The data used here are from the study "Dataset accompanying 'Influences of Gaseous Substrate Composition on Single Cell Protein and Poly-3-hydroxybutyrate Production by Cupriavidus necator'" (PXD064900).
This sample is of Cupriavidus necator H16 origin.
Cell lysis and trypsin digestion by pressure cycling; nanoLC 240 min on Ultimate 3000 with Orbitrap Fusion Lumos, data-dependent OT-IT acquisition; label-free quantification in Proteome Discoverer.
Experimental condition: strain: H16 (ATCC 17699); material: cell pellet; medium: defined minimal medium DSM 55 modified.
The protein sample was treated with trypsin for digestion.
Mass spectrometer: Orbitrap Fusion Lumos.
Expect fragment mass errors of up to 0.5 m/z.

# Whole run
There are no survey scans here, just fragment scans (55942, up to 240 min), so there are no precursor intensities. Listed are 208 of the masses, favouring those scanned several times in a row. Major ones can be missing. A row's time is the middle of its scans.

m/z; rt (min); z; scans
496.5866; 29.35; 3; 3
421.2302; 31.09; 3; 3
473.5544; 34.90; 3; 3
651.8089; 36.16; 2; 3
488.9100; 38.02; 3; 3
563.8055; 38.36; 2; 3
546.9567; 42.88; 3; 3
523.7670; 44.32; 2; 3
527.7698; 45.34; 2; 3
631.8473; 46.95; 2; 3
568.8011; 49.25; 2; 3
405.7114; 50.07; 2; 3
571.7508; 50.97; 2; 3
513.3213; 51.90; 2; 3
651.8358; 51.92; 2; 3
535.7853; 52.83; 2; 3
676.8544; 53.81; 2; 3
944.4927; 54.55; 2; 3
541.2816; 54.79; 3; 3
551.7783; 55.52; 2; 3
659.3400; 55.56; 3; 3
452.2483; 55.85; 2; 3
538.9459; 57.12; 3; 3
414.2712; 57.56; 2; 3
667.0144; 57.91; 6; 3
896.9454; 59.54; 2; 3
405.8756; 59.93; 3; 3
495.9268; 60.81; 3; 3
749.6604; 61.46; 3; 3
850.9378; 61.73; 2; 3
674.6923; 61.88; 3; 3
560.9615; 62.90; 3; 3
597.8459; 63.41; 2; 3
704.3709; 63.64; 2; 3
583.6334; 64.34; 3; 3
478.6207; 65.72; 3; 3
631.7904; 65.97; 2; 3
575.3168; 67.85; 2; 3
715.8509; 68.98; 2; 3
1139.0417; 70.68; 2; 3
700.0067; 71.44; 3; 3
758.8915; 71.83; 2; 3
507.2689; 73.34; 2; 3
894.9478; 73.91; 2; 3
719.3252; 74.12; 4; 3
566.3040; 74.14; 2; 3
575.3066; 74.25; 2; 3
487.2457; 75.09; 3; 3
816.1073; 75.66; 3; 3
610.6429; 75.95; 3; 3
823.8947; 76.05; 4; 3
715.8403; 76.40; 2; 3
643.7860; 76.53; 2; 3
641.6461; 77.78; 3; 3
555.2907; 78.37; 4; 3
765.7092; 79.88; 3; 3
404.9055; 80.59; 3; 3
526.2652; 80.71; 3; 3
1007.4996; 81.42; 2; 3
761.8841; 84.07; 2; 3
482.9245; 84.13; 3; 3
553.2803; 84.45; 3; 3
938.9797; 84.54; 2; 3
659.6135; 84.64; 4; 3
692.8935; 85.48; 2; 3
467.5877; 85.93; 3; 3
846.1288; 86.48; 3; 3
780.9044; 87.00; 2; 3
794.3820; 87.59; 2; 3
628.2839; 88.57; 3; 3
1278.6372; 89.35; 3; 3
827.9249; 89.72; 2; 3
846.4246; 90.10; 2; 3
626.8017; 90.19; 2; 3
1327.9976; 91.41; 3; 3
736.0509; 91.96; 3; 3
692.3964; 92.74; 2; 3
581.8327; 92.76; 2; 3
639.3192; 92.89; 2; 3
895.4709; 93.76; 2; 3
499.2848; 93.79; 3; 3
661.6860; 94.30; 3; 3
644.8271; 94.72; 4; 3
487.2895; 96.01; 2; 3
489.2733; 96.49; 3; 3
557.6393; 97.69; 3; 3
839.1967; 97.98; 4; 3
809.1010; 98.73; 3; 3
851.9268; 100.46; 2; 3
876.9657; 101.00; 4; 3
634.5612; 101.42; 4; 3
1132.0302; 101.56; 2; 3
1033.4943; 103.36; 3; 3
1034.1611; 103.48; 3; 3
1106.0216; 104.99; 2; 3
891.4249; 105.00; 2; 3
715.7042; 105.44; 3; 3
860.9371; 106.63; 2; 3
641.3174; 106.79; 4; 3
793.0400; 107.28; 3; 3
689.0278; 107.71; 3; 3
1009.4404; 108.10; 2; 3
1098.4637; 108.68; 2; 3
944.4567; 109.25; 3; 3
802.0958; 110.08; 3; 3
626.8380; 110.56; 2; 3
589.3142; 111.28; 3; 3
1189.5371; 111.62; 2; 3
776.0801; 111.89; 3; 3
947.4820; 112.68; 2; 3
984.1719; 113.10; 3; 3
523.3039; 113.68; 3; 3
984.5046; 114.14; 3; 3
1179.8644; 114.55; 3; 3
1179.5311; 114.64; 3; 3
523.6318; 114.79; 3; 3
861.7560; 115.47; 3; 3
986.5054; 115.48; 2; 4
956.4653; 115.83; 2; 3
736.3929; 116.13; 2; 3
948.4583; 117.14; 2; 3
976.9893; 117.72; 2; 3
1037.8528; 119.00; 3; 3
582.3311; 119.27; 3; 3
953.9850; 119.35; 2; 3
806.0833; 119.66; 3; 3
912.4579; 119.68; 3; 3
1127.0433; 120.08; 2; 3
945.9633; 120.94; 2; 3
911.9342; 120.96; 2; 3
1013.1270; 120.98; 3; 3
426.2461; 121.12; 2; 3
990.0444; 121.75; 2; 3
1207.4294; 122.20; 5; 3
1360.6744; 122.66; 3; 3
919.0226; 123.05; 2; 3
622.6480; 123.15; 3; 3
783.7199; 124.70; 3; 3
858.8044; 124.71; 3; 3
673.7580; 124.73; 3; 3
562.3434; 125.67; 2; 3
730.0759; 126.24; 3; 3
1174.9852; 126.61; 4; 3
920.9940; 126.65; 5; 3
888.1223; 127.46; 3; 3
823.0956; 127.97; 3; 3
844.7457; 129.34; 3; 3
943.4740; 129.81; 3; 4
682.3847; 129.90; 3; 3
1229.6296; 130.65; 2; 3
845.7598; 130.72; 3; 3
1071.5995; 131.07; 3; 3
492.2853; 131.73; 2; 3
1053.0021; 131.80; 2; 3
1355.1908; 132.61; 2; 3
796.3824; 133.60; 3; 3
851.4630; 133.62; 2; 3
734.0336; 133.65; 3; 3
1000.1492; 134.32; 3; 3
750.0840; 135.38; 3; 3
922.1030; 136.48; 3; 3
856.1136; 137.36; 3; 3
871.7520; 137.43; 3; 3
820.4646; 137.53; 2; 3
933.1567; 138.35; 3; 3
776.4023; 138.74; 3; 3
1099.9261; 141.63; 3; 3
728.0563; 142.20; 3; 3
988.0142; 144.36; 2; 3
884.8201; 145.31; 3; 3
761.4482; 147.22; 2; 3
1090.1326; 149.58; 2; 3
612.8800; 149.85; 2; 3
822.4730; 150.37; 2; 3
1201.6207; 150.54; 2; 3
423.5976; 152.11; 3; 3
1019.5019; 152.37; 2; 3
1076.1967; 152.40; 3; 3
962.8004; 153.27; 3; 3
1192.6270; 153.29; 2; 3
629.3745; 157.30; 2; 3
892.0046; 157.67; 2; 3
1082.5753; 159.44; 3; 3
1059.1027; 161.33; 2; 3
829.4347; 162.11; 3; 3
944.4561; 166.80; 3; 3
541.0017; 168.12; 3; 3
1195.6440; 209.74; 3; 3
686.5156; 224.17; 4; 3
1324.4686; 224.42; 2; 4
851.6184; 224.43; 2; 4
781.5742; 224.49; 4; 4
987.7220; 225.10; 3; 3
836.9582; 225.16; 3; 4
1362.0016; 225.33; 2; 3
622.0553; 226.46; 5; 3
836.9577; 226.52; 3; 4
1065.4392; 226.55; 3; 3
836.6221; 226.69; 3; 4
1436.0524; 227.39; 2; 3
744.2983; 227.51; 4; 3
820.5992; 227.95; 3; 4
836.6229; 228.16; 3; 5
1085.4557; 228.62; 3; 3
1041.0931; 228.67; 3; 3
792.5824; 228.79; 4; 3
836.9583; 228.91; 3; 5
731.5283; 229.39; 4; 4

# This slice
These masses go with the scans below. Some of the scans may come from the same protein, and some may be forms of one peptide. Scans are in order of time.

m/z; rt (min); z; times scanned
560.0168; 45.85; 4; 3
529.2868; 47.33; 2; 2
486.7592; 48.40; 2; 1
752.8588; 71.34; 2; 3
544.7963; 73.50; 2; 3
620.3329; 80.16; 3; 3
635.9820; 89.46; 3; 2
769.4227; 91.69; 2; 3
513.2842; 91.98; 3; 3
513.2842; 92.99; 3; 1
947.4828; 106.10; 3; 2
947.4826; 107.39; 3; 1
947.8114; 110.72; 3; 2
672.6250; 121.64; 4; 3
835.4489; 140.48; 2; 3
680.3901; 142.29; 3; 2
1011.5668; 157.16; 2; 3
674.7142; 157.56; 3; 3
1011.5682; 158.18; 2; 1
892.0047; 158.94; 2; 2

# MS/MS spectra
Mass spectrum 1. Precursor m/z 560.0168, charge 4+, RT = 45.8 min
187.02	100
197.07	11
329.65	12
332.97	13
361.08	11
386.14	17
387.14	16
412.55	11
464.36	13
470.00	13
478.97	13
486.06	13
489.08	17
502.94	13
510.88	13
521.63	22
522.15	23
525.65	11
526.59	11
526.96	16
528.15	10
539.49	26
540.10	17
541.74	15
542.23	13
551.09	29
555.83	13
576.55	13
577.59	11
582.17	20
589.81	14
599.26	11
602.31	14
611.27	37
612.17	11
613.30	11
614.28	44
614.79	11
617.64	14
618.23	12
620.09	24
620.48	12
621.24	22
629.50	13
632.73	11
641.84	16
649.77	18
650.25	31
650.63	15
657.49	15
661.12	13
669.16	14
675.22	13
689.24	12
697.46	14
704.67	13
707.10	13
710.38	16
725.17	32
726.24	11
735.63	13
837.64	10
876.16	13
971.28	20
Ranking:
  TIKGYGM[Oxidation]GDAGQAM[Oxidation]NVAHQQK, probability 99%
From: Pyruvate dehydrogenase E1 component (pdhA, Q59097)
What each peak is:
a2 187.02
y11^2 614.28
y5 611.27
y12^2 650.25
b6 620.09
y4-H2O or y9^2 522.15
y8 971.28
y4 540.10
y6 710.38
y14^2 735.63
y13^2 or b14^2 707.10
b2-H2O 197.07
b8^2 or y7^2 412.55
y5 isotope 612.17
y16^2 837.64

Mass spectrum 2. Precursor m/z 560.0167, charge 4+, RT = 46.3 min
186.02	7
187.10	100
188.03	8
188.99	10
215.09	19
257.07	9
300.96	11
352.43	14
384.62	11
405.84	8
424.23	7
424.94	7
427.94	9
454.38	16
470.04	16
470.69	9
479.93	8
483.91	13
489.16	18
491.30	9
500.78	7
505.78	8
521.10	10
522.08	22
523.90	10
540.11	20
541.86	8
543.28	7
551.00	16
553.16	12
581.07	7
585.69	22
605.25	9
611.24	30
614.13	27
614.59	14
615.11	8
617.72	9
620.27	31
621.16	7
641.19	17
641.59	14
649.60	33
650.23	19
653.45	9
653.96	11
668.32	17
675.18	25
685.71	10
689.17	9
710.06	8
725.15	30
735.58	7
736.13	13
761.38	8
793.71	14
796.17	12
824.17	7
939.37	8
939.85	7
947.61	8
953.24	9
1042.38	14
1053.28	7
The same precursor as scan 1. Shared peaks include that scan's b6, y5 and y11^2.
Ranking:
  TIKGYGM[Oxidation]GDAGQAM[Oxidation]NVAHQQK, probability 99%
From: Pyruvate dehydrogenase E1 component (pdhA, Q59097)
What each peak is:
a2 187.10
y12^2 649.60
b6 620.27
y5 611.24
y11^2 614.13
y19^3 675.18
y10^2 585.69
y4 or y15^3 540.11
b2 215.09
y9 1042.38
y2-H2O 257.07
b10^2 505.78
b9 939.37
b6 isotope 621.16

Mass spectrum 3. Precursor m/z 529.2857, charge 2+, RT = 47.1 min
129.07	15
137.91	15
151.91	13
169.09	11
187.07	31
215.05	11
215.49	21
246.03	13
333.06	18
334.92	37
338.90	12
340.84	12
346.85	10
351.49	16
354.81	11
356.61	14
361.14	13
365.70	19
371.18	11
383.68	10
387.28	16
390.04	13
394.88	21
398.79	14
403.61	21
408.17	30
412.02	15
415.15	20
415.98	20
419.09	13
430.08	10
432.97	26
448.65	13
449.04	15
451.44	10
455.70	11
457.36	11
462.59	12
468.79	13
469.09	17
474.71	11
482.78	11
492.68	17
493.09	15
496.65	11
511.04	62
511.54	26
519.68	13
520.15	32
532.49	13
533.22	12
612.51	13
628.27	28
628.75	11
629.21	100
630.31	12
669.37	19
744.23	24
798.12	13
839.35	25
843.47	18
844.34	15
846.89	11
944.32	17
Ranking:
  ITVDPQAASR, probability 99%
From: Hypothetical membrane associated protein (H16_B1587, Q0K0V0)
What each peak is:
y6 629.21
prec-H2O^2 520.15
a2 187.07
y7 744.23
y3 333.06
y8 843.47
y9 944.32
y6 isotope 630.31
b2 215.05

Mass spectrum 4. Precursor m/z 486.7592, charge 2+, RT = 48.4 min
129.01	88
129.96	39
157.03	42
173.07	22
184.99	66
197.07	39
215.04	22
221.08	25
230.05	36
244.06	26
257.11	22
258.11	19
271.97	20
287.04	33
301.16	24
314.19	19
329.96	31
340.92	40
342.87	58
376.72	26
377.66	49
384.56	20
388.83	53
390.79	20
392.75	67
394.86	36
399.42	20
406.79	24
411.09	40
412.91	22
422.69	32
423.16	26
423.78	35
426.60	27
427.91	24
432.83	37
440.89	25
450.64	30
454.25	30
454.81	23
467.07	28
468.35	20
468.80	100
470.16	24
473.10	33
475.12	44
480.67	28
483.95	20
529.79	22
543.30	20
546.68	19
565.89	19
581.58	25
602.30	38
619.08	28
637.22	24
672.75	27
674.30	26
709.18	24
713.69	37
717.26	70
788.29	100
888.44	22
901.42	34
Ranking:
  ALADEGAIGR, probability 98%
From: Pyruvate dehydrogenase E1 component (pdhA, Q59097)
What each peak is:
y8 788.29
y7 717.26
b2 184.99
a2 157.03
y6 602.30
y8^2 394.86
y9 901.42
y5 473.10
y2-NH3 215.04

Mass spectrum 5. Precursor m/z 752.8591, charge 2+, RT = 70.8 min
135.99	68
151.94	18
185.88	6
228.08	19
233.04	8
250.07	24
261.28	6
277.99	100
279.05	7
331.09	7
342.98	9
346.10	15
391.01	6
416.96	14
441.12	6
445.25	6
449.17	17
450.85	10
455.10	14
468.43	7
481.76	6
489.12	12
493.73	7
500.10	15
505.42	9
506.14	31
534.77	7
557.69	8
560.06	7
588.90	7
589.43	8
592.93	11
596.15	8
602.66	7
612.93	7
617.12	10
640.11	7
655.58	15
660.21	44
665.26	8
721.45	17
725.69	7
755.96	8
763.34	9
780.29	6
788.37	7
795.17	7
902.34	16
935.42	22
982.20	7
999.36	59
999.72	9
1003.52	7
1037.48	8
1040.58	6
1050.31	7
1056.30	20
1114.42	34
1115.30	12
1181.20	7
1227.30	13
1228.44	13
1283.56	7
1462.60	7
Ranking:
  YNLDPNKPNPM[Oxidation]SV, probability 99%
From: Pyruvate dehydrogenase E1 component (pdhA, Q59097)
What each peak is:
b2 277.99
y9 999.36
y6 660.21
y10 1114.42
b4 506.14
a2 250.07
b9 1056.30
y4 449.17
y8 902.34
y9^2 500.10
y10 isotope 1115.30
b4-NH3 489.12
y10^2 557.69
b11-NH3 1283.56
y7 788.37
b3 391.01

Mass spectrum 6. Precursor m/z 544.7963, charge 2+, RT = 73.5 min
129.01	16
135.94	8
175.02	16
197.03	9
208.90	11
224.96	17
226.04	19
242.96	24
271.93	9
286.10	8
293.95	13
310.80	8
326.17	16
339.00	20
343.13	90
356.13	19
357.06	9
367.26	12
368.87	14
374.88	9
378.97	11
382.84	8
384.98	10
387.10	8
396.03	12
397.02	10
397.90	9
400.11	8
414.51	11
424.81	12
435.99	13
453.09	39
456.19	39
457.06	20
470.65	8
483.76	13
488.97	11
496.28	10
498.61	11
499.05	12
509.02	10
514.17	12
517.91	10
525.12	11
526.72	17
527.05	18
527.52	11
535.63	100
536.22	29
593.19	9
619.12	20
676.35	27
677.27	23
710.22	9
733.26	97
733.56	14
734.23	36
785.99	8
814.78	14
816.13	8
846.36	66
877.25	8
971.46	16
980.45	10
Ranking:
  QNLGGYLPAR, probability 99%
From: Pyruvate dehydrogenase E1 component (pdhA, Q59097)
What each peak is:
prec-H2O^2 535.63
y7 733.26
y3 343.13
y8 846.36
y4 456.19
b5-NH3 453.09
y6 676.35
b2 242.96
y5 619.12
b3 356.13
b2-NH3 226.04
b2-H2O 224.96
y1 175.02
y7^2 367.26
b4-NH3 396.03
imm. Y 135.94

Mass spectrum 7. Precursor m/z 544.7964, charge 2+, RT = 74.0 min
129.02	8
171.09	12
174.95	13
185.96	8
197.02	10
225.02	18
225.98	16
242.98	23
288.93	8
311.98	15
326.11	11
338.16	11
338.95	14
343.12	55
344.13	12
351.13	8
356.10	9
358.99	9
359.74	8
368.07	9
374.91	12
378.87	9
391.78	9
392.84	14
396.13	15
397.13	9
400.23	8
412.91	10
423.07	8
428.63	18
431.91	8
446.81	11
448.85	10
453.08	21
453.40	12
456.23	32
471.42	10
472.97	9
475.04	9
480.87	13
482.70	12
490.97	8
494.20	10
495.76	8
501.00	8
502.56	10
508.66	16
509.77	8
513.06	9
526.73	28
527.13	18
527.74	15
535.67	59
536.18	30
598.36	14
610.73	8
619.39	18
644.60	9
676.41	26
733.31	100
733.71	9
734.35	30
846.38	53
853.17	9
Same precursor as scan 6. Shared peaks include scan 6's b3, y1, y3, y4, y5, y6, y7 and y8.
Ranking:
  QNLGGYLPAR, probability 99%
From: Pyruvate dehydrogenase E1 component (pdhA, Q59097)
What each peak is:
y7 733.31
prec-H2O^2 535.67
y3 343.12
y8 846.38
y4 456.23
y6 676.41
b2 242.98
y5 619.39
b2-H2O 225.02
b4-NH3 396.13
y1 174.95
y9^2 480.87
b3-H2O 338.16
y3-NH3 326.11
b3 356.10

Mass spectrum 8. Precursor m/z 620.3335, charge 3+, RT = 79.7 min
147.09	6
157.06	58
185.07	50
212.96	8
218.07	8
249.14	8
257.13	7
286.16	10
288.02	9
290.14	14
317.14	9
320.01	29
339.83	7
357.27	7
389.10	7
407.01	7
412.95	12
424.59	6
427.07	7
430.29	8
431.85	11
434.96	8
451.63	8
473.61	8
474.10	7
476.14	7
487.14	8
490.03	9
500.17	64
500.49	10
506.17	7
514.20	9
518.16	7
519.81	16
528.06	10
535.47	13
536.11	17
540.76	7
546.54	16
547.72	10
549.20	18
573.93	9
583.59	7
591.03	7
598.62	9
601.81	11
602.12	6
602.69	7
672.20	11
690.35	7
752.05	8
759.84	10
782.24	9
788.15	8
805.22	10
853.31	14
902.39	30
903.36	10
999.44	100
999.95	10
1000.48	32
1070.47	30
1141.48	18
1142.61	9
Ranking:
  ALVGETFAAPPDVHHVAK, probability 99%
From: Antibiotic biosynthesis monooxygenase (H16_B1121, Q0K262)
What each peak is:
y9 999.44
y9^2 500.17
a2 157.06
b2 185.07
y8 902.39
y10 1070.47
y11 1141.48
y10^2 536.11
b11^2 528.06
y14^2 759.84
y7 805.22
y8 isotope 903.36
y3 317.14
y11 isotope 1142.61
y8^2 451.63
y2 218.07
y6 690.35
y1 147.09

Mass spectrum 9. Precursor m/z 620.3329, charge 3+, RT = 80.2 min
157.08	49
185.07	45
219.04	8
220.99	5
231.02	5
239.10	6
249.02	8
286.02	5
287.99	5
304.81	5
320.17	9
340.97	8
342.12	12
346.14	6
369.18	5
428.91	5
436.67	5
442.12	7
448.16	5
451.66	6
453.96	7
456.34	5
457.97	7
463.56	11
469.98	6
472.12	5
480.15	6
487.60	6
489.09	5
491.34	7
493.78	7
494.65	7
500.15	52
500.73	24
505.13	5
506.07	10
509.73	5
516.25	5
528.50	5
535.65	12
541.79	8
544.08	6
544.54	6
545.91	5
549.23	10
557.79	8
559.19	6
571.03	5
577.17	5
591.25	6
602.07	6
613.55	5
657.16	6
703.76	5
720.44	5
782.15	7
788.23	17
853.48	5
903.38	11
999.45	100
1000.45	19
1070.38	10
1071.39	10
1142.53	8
The same precursor as scan 8. The peaks in common include that scan's b2, y9, y9^2, y10 and y10^2.
Ranking:
  ALVGETFAAPPDVHHVAK, probability 99%
From: Antibiotic biosynthesis monooxygenase (H16_B1121, Q0K262)
What each peak is:
y9 999.45
y9^2 500.15
a2 157.08
b2 185.07
y9 isotope 1000.45
y15^2 or y7-NH3 788.23
y10^2 535.65
y10 1070.38
b4 340.97
y5 591.25

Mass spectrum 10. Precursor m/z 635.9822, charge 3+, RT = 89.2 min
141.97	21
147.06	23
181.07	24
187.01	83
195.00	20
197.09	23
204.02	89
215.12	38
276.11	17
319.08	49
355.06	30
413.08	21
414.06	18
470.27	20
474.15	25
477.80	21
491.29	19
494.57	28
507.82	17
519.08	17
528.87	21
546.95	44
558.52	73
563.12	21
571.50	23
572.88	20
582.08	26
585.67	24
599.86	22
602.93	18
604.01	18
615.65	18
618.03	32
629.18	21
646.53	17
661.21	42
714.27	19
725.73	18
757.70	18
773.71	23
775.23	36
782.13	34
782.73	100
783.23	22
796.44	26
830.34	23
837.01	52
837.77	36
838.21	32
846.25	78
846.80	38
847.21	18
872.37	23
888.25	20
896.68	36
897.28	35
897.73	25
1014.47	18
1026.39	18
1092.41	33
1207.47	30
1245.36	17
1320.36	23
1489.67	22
Ranking:
  LTQDQLDNFRQEVDGK, probability 99%
From: Pyruvate dehydrogenase E1 component (pdhA, Q59097)
What each peak is:
y13^2 782.73
y2 204.02
a2 187.01
y14^2 846.25
y3 319.08
y9^2 546.95
y11^2 661.21
b2 215.12
y15^2 896.68
y9 1092.41
y10 1207.47
y1 147.06
b2-H2O 197.09
y10^2 604.01

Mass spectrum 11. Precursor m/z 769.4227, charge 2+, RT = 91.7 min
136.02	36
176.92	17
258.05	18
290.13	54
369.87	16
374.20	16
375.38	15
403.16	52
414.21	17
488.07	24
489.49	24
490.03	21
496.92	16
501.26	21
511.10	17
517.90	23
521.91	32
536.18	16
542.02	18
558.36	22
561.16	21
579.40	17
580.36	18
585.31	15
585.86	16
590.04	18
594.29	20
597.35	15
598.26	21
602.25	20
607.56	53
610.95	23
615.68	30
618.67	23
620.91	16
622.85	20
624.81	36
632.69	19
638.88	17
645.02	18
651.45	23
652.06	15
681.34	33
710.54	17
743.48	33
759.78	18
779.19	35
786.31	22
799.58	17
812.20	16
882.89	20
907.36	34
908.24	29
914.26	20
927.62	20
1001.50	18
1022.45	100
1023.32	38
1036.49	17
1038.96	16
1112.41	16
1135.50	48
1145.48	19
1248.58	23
Ranking:
  AAFLIDKQIEYAR, probability 99%
From: Pyruvate dehydrogenase E1 component (pdhA, Q59097)
What each peak is:
y8 1022.45
b3 290.13
b4 403.16
y9 1135.50
y8 isotope 1023.32
imm. Y 136.02
y10^2 624.81
y6 779.19
y7 907.36
y10 1248.58

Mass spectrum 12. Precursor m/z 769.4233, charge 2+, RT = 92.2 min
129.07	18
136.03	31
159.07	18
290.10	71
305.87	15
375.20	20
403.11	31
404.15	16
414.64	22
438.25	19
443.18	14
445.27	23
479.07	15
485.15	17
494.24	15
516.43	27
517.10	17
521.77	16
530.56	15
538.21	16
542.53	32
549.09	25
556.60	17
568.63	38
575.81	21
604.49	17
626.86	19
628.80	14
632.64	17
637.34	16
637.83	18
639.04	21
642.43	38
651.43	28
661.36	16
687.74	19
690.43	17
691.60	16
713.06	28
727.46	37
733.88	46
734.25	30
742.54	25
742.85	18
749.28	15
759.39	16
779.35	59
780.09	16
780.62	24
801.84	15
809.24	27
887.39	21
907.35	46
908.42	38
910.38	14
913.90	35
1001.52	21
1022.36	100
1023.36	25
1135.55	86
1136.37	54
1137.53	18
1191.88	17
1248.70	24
Same precursor as scan 11. The peaks in common include that scan's b3, b4, y6, y7, y8, y9 and y10.
Ranking:
  AAFLIDKQIEYAR, probability 99%
From: Pyruvate dehydrogenase E1 component (pdhA, Q59097)
What each peak is:
y8 1022.36
y9 1135.55
b3 290.10
y6 779.35
y9 isotope 1136.37
y7 907.35
y12^2 733.88
y9^2 568.63
imm. Y 136.03
b4 403.11
y5 651.43
b5 516.43
y8 isotope 1023.36
y10 1248.70
b8 887.39
a4 375.20
b7 759.39
y4 538.21

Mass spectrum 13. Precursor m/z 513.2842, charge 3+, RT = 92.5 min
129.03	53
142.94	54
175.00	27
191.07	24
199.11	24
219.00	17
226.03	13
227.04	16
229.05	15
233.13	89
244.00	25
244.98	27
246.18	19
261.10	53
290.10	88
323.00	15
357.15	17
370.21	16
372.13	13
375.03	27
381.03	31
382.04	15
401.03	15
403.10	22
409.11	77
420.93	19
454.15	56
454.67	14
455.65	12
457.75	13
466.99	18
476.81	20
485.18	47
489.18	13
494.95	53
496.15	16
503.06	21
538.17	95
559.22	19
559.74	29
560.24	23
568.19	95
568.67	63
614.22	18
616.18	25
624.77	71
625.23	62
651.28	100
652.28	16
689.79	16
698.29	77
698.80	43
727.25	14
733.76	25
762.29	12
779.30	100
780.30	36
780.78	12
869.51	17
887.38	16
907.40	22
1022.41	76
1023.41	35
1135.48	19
The same neutral mass as scan 11, at another charge. Recurring here: scan 11's b3, b4, y6, y7, y8, y9 and y10^2.
Ranking:
  AAFLIDKQIEYAR, probability 99%
From: Pyruvate dehydrogenase E1 component (pdhA, Q59097)
What each peak is:
y5 651.28
y6 779.30
y4 538.17
y9^2 568.19
b3 290.10
y11^2 698.29
y3 409.11
y8 1022.41
y10^2 624.77
y7^2 454.15
b2 142.94
y6 isotope 780.30
y8 isotope 1023.41
y1 175.00
y12^2 733.76
y7 907.40
b4 403.10
y9 1135.48
y9-H2O^2 559.22
b8 887.38
y5 isotope 652.28
y2-NH3 229.05
y6-NH3 762.29

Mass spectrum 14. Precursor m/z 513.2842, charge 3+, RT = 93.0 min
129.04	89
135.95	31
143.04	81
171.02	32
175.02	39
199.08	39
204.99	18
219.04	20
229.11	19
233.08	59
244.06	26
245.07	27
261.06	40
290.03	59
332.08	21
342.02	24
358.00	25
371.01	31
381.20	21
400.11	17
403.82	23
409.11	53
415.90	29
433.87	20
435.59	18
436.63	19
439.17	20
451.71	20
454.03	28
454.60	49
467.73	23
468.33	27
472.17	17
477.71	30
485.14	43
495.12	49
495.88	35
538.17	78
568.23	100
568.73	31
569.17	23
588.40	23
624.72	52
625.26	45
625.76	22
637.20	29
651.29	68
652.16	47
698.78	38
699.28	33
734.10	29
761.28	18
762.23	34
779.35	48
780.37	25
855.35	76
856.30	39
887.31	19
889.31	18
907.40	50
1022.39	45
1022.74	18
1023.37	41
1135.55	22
The same precursor as scan 13. The peaks in common include that scan's y7, y7^2, y8, y9, y9^2, y10^2, y11^2 and y12^2.
Ranking:
  AAFLIDKQIEYAR, probability 99%
From: Pyruvate dehydrogenase E1 component (pdhA, Q59097)
What each peak is:
y9^2 568.23
b2 143.04
y4 538.17
y5 651.29
b3 290.03
y3 409.11
y10^2 624.72
y7 907.40
y7^2 454.60
y6 779.35
y8 1022.39
y1 175.02
y11^2 698.78
imm. Y 135.95
y12^2 734.10
y6 isotope 780.37
y9 1135.55
y6-H2O^2 381.20
y2-NH3 229.11
b8 887.31
y3^2 204.99
y6-H2O 761.28

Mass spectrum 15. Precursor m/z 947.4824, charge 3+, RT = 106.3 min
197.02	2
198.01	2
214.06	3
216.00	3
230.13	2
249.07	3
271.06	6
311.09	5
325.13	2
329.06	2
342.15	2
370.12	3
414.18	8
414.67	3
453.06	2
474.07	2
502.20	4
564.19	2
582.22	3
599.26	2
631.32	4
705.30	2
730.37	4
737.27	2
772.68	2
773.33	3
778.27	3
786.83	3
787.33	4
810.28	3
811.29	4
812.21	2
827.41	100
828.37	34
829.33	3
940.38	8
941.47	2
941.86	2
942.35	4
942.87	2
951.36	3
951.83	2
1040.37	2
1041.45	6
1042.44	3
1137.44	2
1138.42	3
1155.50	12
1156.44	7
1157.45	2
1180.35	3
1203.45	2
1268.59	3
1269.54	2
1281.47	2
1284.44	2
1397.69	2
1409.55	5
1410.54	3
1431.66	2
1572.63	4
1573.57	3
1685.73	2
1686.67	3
Ranking:
  VNGVTQPFHAETQYINTIPVEQQAR, probability 99%
From: Pyruvate dehydrogenase E1 component (pdhA, Q59097)
What each peak is:
y7 827.41
y7 isotope 828.37
y10 1155.50
y7^2 414.18
y8 940.38
y10 isotope 1156.44
y9 1041.45
b3 271.06
b13 1409.55
b14 1572.63
y4 502.20
y5 631.32
y6 730.37
b14 isotope 1573.57
y10-NH3 1138.42
y7-NH3 810.28
y9 isotope 1042.44
y11 1268.59
b11 1180.35
b6-NH3 582.22
b14^2 786.83
b4 370.12
b13 isotope 1410.54
b2 214.06
b17^2 951.36
y8 isotope 941.47
b2-NH3 197.02
b15 1685.73
y11 isotope 1269.54
b6 599.26
b12 1281.47
y12 1431.66

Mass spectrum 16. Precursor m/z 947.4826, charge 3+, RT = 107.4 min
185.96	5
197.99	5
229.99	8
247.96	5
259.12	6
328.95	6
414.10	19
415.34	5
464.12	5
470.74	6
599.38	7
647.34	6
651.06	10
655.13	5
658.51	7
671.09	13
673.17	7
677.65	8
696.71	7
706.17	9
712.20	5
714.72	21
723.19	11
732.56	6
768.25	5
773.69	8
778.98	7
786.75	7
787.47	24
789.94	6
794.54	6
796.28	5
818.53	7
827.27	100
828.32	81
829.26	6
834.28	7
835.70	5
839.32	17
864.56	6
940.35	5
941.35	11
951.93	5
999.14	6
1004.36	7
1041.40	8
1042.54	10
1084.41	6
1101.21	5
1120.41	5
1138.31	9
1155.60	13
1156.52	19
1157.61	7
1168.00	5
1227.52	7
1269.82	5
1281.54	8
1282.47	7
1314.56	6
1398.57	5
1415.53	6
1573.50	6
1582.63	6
The same precursor as scan 15. Recurring here: scan 15's b6, b12, b14^2, y7, y7^2, y8, y9 and y10.
Ranking:
  VNGVTQPFHAETQYINTIPVEQQAR, probability 90%
From: Pyruvate dehydrogenase E1 component (pdhA, Q59097)
What each peak is:
y7 827.27
y7^2 414.10
y10 1155.60
y9 1041.40
b12 1281.54
b14^2 786.75
b6 599.38
b12 isotope 1282.47
y8^2 470.74
a2 185.96
y8 940.35

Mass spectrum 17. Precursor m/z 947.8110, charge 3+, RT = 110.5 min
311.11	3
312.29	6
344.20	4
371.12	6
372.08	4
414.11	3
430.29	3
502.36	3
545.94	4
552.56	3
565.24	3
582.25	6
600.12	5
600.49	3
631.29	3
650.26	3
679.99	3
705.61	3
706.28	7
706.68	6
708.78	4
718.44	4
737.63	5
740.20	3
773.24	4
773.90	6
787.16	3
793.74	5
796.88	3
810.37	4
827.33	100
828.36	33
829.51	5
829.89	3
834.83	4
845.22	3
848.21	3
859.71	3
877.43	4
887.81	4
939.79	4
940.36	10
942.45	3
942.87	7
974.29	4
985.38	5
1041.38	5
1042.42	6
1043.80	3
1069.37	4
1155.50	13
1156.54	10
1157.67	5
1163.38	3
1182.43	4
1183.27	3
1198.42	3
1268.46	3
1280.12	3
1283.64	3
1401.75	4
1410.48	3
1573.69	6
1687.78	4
Compared with scan 16, this peptide measures about 0.99 Da heavier. Recurring here: scan 16's y7, y8, y9 and y10.
Ranking:
  VN[Deamidated]GVTQPFHAETQYINTIPVEQQAR, probability 85%
From: Pyruvate dehydrogenase E1 component (pdhA, Q59097)
What each peak is:
y7 827.33
y7 isotope 828.36
y10 1155.50
y10 isotope 1156.54
y8 940.36
b4 371.12
b14 1573.69
y9 1041.38
b6 600.12
y7-NH3 810.37
b13 1410.48
y11 1268.46
y5 631.29
b11-H2O 1163.38
y4 502.36

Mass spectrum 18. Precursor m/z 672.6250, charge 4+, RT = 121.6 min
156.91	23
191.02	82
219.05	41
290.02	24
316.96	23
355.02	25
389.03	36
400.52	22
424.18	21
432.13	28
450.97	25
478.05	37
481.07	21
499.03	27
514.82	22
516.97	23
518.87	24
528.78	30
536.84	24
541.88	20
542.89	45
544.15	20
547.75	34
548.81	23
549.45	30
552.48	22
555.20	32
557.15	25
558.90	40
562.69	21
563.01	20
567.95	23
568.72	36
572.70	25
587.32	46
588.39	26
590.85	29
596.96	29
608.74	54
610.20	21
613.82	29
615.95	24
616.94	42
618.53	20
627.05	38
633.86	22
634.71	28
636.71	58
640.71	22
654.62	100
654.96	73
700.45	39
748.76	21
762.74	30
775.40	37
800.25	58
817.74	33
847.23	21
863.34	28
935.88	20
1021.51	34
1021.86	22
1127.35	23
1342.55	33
Ranking:
  FAAIGDAGTTAIKKPAPDVYLAVLER, probability 90%
From: Protein CbbY, chromosomal (cbbYC, P40119)
What each peak is:
a2 191.02
y14^2 or y23^3 800.25
y5 587.32
b2 219.05
y6 700.45
y19^2 1021.51
y12 1342.55
y22^3 762.74
y7 or b18^2 863.34
y7^2 or a5 432.13
b6-H2O 557.15
b3 290.02
b23-H2O^2 1127.35

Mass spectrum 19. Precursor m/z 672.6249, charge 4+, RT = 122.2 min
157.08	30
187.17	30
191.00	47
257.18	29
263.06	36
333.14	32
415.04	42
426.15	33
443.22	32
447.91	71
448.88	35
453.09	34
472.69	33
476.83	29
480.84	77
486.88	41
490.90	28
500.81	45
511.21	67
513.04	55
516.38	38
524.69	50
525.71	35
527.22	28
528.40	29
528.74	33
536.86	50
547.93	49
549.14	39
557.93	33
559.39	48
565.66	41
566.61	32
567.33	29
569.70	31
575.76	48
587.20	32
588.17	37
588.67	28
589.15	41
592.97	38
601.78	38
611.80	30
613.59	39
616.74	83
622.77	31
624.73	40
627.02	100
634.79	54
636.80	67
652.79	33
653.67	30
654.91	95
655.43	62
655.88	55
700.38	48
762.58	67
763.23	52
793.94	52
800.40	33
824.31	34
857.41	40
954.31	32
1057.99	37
Ranking:
  FAAIGDAGTTAIKKPAPDVYLAVLER, probability 90%
From: Protein CbbY, chromosomal (cbbYC, P40119)
What each peak is:
y6 700.38
y4 516.38
y14^2 or y23^3 800.40
y5 587.20
y1-H2O 157.08
y13^3 490.90

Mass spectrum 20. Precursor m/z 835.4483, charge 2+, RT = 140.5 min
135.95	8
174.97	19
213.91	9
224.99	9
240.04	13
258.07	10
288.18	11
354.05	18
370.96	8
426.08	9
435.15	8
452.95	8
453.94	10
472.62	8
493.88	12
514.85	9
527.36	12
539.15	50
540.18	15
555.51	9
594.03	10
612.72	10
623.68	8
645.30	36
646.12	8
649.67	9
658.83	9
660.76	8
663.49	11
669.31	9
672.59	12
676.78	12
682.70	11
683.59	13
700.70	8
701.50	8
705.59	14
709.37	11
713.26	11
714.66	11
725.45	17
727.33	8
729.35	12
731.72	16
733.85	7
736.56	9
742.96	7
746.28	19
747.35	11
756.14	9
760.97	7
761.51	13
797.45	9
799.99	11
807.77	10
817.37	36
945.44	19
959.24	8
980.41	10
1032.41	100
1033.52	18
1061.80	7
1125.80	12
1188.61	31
Ranking:
  [Gln->pyro-Glu]-QLEQGVSQATPLFLR, probability 99%
From: Antibiotic biosynthesis monooxygenase (H16_B1121, Q0K262)
What each peak is:
y9 1032.41
b5 539.15
y5 645.30
y7 817.37
y11 1188.61
y8 945.44
y1 174.97
y6 746.28
y9 isotope 1033.52
b3 354.05
b5 isotope 540.18
y6-NH3 729.35
y6 isotope 747.35
y2 288.18
y12^2 658.83
b2 224.99
y3 435.15
y5 isotope 646.12

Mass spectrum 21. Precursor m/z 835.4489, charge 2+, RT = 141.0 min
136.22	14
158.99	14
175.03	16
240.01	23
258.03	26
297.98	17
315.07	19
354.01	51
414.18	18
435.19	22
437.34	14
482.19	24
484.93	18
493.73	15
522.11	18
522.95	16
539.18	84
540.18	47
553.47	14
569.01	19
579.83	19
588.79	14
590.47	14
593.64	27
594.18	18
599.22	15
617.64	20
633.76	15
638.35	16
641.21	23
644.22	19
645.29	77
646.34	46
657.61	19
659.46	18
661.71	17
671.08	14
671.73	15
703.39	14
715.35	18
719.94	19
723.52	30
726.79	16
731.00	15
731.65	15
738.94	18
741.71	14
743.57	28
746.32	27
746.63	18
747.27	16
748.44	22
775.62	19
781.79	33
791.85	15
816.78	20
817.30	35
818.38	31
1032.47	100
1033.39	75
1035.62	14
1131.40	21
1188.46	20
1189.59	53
The same precursor as scan 20. The peaks in common include scan 20's b5, y1, y3, y5, y6, y7, y9 and y11.
Ranking:
  [Gln->pyro-Glu]-QLEQGVSQATPLFLR, probability 99%
From: Antibiotic biosynthesis monooxygenase (H16_B1121, Q0K262)
What each peak is:
y9 1032.47
b5 539.18
y5 645.29
y9 isotope 1033.39
b3 354.01
y7 817.30
y13^2 723.52
y6 746.32
b4 482.19
y3 435.19
y10 1131.40
y11 1188.46
b5-NH3 522.11
y1 175.03
b6 638.35

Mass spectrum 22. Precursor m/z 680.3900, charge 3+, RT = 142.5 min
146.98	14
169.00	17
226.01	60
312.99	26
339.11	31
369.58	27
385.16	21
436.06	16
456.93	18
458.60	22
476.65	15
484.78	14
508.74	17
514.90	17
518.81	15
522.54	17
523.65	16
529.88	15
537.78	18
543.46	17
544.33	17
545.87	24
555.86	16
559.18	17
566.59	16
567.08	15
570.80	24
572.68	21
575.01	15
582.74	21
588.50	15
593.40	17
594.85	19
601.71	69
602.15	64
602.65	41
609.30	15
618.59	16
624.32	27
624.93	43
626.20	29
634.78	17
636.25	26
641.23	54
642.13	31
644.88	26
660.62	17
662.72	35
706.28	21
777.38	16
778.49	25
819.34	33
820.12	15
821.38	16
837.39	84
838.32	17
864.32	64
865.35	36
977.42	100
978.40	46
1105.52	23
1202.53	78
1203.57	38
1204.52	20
Ranking:
  QKAEALPVPQLSAFDALLK, probability 99%
From: Pyruvate dehydrogenase E1 component (pdhA, Q59097)
What each peak is:
y9 977.42
b8 837.39
y11 1202.53
y11^2 601.71
y8 864.32
b6 641.23
y9 isotope 978.40
y11 isotope 1203.57
y8 isotope 865.35
b8-H2O 819.34
b6-NH3 624.32
b7^2 369.58
y10 1105.52
y6 706.28
y5 559.18
b8 isotope 838.32
y7 777.38
b11^2 588.50
y1 146.98

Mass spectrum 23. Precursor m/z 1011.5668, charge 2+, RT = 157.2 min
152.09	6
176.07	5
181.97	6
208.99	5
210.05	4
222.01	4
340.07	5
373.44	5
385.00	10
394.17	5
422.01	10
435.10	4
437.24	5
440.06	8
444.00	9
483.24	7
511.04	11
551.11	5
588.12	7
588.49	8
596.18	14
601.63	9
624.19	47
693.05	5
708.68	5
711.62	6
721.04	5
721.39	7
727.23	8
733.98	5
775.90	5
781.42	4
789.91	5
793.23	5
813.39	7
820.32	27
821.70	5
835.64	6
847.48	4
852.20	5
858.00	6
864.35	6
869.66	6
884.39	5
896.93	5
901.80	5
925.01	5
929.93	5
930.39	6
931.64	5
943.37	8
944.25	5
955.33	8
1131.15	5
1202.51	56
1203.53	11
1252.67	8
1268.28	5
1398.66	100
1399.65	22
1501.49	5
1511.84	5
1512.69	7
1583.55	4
Relative to scan 22, this peptide measures about 17.03 Da lighter. The peaks in common include scan 22's y8, y11 and y11^2. Moved by the same mass: that scan's b6 to 624.19, b8 to 820.32.
Ranking:
  [Gln->pyro-Glu]-QKAEALPVPQLSAFDALLK, probability 90%
From: Pyruvate dehydrogenase E1 component (pdhA, Q59097)
What each peak is:
y13 1398.66
y11 1202.51
b6 624.19
b8 820.32
y13 isotope 1399.65
a6 596.18
y11 isotope 1203.53
b5 511.04
b4-H2O 422.01
y4 444.00
y11^2 601.63
b4 440.06
b7 721.39
a5 483.24
y8 864.35
y14 1511.84
b2-H2O 222.01

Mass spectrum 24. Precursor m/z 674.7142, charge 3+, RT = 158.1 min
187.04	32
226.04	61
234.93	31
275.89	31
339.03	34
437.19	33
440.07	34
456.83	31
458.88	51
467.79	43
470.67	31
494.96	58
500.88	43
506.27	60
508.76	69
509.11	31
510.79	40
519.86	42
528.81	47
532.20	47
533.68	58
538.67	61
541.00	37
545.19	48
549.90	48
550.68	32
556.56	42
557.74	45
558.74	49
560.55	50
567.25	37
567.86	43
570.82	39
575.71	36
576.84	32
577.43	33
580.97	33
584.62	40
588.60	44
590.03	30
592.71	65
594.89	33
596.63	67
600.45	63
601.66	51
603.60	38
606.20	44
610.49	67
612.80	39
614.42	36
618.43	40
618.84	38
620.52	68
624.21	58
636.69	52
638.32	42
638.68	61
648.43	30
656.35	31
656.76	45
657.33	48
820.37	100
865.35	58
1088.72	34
Same neutral mass as scan 23, in a different charge state. Shared peaks include that scan's b4, b6 and b8.
Ranking:
  [Gln->pyro-Glu]-QKAEALPVPQLSAFDALLK, probability 85%
From: Pyruvate dehydrogenase E1 component (pdhA, Q59097)
What each peak is:
b8 820.37
b6 624.21
b4 440.07

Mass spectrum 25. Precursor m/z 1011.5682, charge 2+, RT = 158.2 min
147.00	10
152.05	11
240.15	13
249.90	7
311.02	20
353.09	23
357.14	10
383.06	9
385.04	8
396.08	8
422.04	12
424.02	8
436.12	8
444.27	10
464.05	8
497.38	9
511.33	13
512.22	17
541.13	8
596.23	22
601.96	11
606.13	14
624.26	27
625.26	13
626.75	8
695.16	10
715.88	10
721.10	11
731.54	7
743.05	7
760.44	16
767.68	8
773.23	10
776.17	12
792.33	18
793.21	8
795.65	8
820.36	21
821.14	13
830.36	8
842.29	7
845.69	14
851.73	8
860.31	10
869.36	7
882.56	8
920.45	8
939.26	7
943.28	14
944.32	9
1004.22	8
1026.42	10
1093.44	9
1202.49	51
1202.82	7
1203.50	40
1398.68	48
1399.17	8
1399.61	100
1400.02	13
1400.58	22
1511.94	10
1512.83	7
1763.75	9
Same precursor as scan 23. Recurring here: scan 23's b6, b7, b8, y4, y11, y11^2, y13 and y14.
Ranking:
  [Gln->pyro-Glu]-QKAEALPVPQLSAFDALLK, probability 99%
From: Pyruvate dehydrogenase E1 component (pdhA, Q59097)
What each peak is:
y11 1202.49
y13 1398.68
b6 624.26
a6 596.23
b8 820.36
b3 311.02
a8 792.33
y7-NH3 760.44
b6-H2O 606.13
b6 isotope 625.26
b5 511.33
b2 240.15
b4-H2O 422.04
y11^2 601.96
b7 721.10
y4 444.27
y1 147.00
y14 1511.94
y5-H2O 541.13
y14 isotope 1512.83

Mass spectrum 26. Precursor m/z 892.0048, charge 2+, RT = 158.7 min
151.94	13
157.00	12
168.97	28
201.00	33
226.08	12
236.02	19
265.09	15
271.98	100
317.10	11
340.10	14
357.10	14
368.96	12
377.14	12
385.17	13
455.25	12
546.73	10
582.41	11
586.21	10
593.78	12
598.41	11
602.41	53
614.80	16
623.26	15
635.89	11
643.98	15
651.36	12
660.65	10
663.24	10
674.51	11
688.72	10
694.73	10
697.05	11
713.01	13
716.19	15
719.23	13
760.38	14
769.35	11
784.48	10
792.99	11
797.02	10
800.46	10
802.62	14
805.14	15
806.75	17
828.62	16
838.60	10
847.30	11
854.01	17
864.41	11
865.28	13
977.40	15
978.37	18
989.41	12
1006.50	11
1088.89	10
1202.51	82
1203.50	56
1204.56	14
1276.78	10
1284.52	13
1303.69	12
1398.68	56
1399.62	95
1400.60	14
Relative to scan 22, the neutral mass is about 256.15 Da lighter. The peaks in common include that scan's y8, y9 and y11. Shifted by that mass: scan 22's b6 to 385.17 (b4 here).
Ranking:
  AEALPVPQLSAFDALLK, probability 99%
From: Pyruvate dehydrogenase E1 component (pdhA, Q59097)
What each peak is:
b3 271.98
y11 1202.51
y11 isotope 1203.50
y13 1398.68
b2 201.00
y9 977.40
a4 357.10
b4 385.17
y12^2 651.36
b10-NH3 989.41
y8 864.41
b10 1006.50

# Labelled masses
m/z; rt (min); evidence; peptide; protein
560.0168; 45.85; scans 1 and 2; TIKGYGM[Oxidation]GDAGQAM[Oxidation]NVAHQQK; pdhA
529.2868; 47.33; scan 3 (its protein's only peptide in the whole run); ITVDPQAASR; Hypothetical membrane associated protein (Q0K0V0) (rests on one peptide)
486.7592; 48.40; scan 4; ALADEGAIGR; pdhA
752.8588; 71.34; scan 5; YNLDPNKPNPM[Oxidation]SV; pdhA
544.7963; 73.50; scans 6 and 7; QNLGGYLPAR; pdhA
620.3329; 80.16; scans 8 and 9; ALVGETFAAPPDVHHVAK; Antibiotic biosynthesis monooxygenase (Q0K262)
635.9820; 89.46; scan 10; LTQDQLDNFRQEVDGK; pdhA
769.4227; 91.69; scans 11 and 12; AAFLIDKQIEYAR; pdhA
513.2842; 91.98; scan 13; AAFLIDKQIEYAR; pdhA
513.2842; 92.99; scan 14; AAFLIDKQIEYAR; pdhA
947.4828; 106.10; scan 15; VNGVTQPFHAETQYINTIPVEQQAR; pdhA
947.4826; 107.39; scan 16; VNGVTQPFHAETQYINTIPVEQQAR; pdhA
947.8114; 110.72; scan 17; VN[Deamidated]GVTQPFHAETQYINTIPVEQQAR; pdhA
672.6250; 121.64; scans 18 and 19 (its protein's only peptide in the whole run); FAAIGDAGTTAIKKPAPDVYLAVLER; cbbYC (rests on one peptide)
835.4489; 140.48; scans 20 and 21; [Gln->pyro-Glu]-QLEQGVSQATPLFLR; Antibiotic biosynthesis monooxygenase (Q0K262)
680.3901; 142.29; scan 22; QKAEALPVPQLSAFDALLK; pdhA
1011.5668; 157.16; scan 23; [Gln->pyro-Glu]-QKAEALPVPQLSAFDALLK; pdhA
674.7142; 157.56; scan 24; [Gln->pyro-Glu]-QKAEALPVPQLSAFDALLK; pdhA
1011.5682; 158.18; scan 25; [Gln->pyro-Glu]-QKAEALPVPQLSAFDALLK; pdhA
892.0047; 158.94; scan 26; AEALPVPQLSAFDALLK; pdhA

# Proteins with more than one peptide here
- Scans 1, 2, 4, 5, 6, 7, 10, 11, 12, 13, 14, 15, 16, 17, 22, 23, 24, 25 and 26: 9 peptides of Pyruvate dehydrogenase E1 component (pdhA, Q59097). These scans cover residues 41-78, 164-179, 396-416, 462-471, 473-491, 864-873 and 883-895 of its 895 residues.
- Scans 8, 9, 20 and 21: 2 peptides of Antibiotic biosynthesis monooxygenase (H16_B1121, Q0K262). These scans cover residues 17-31 and 77-94 of its 96 residues.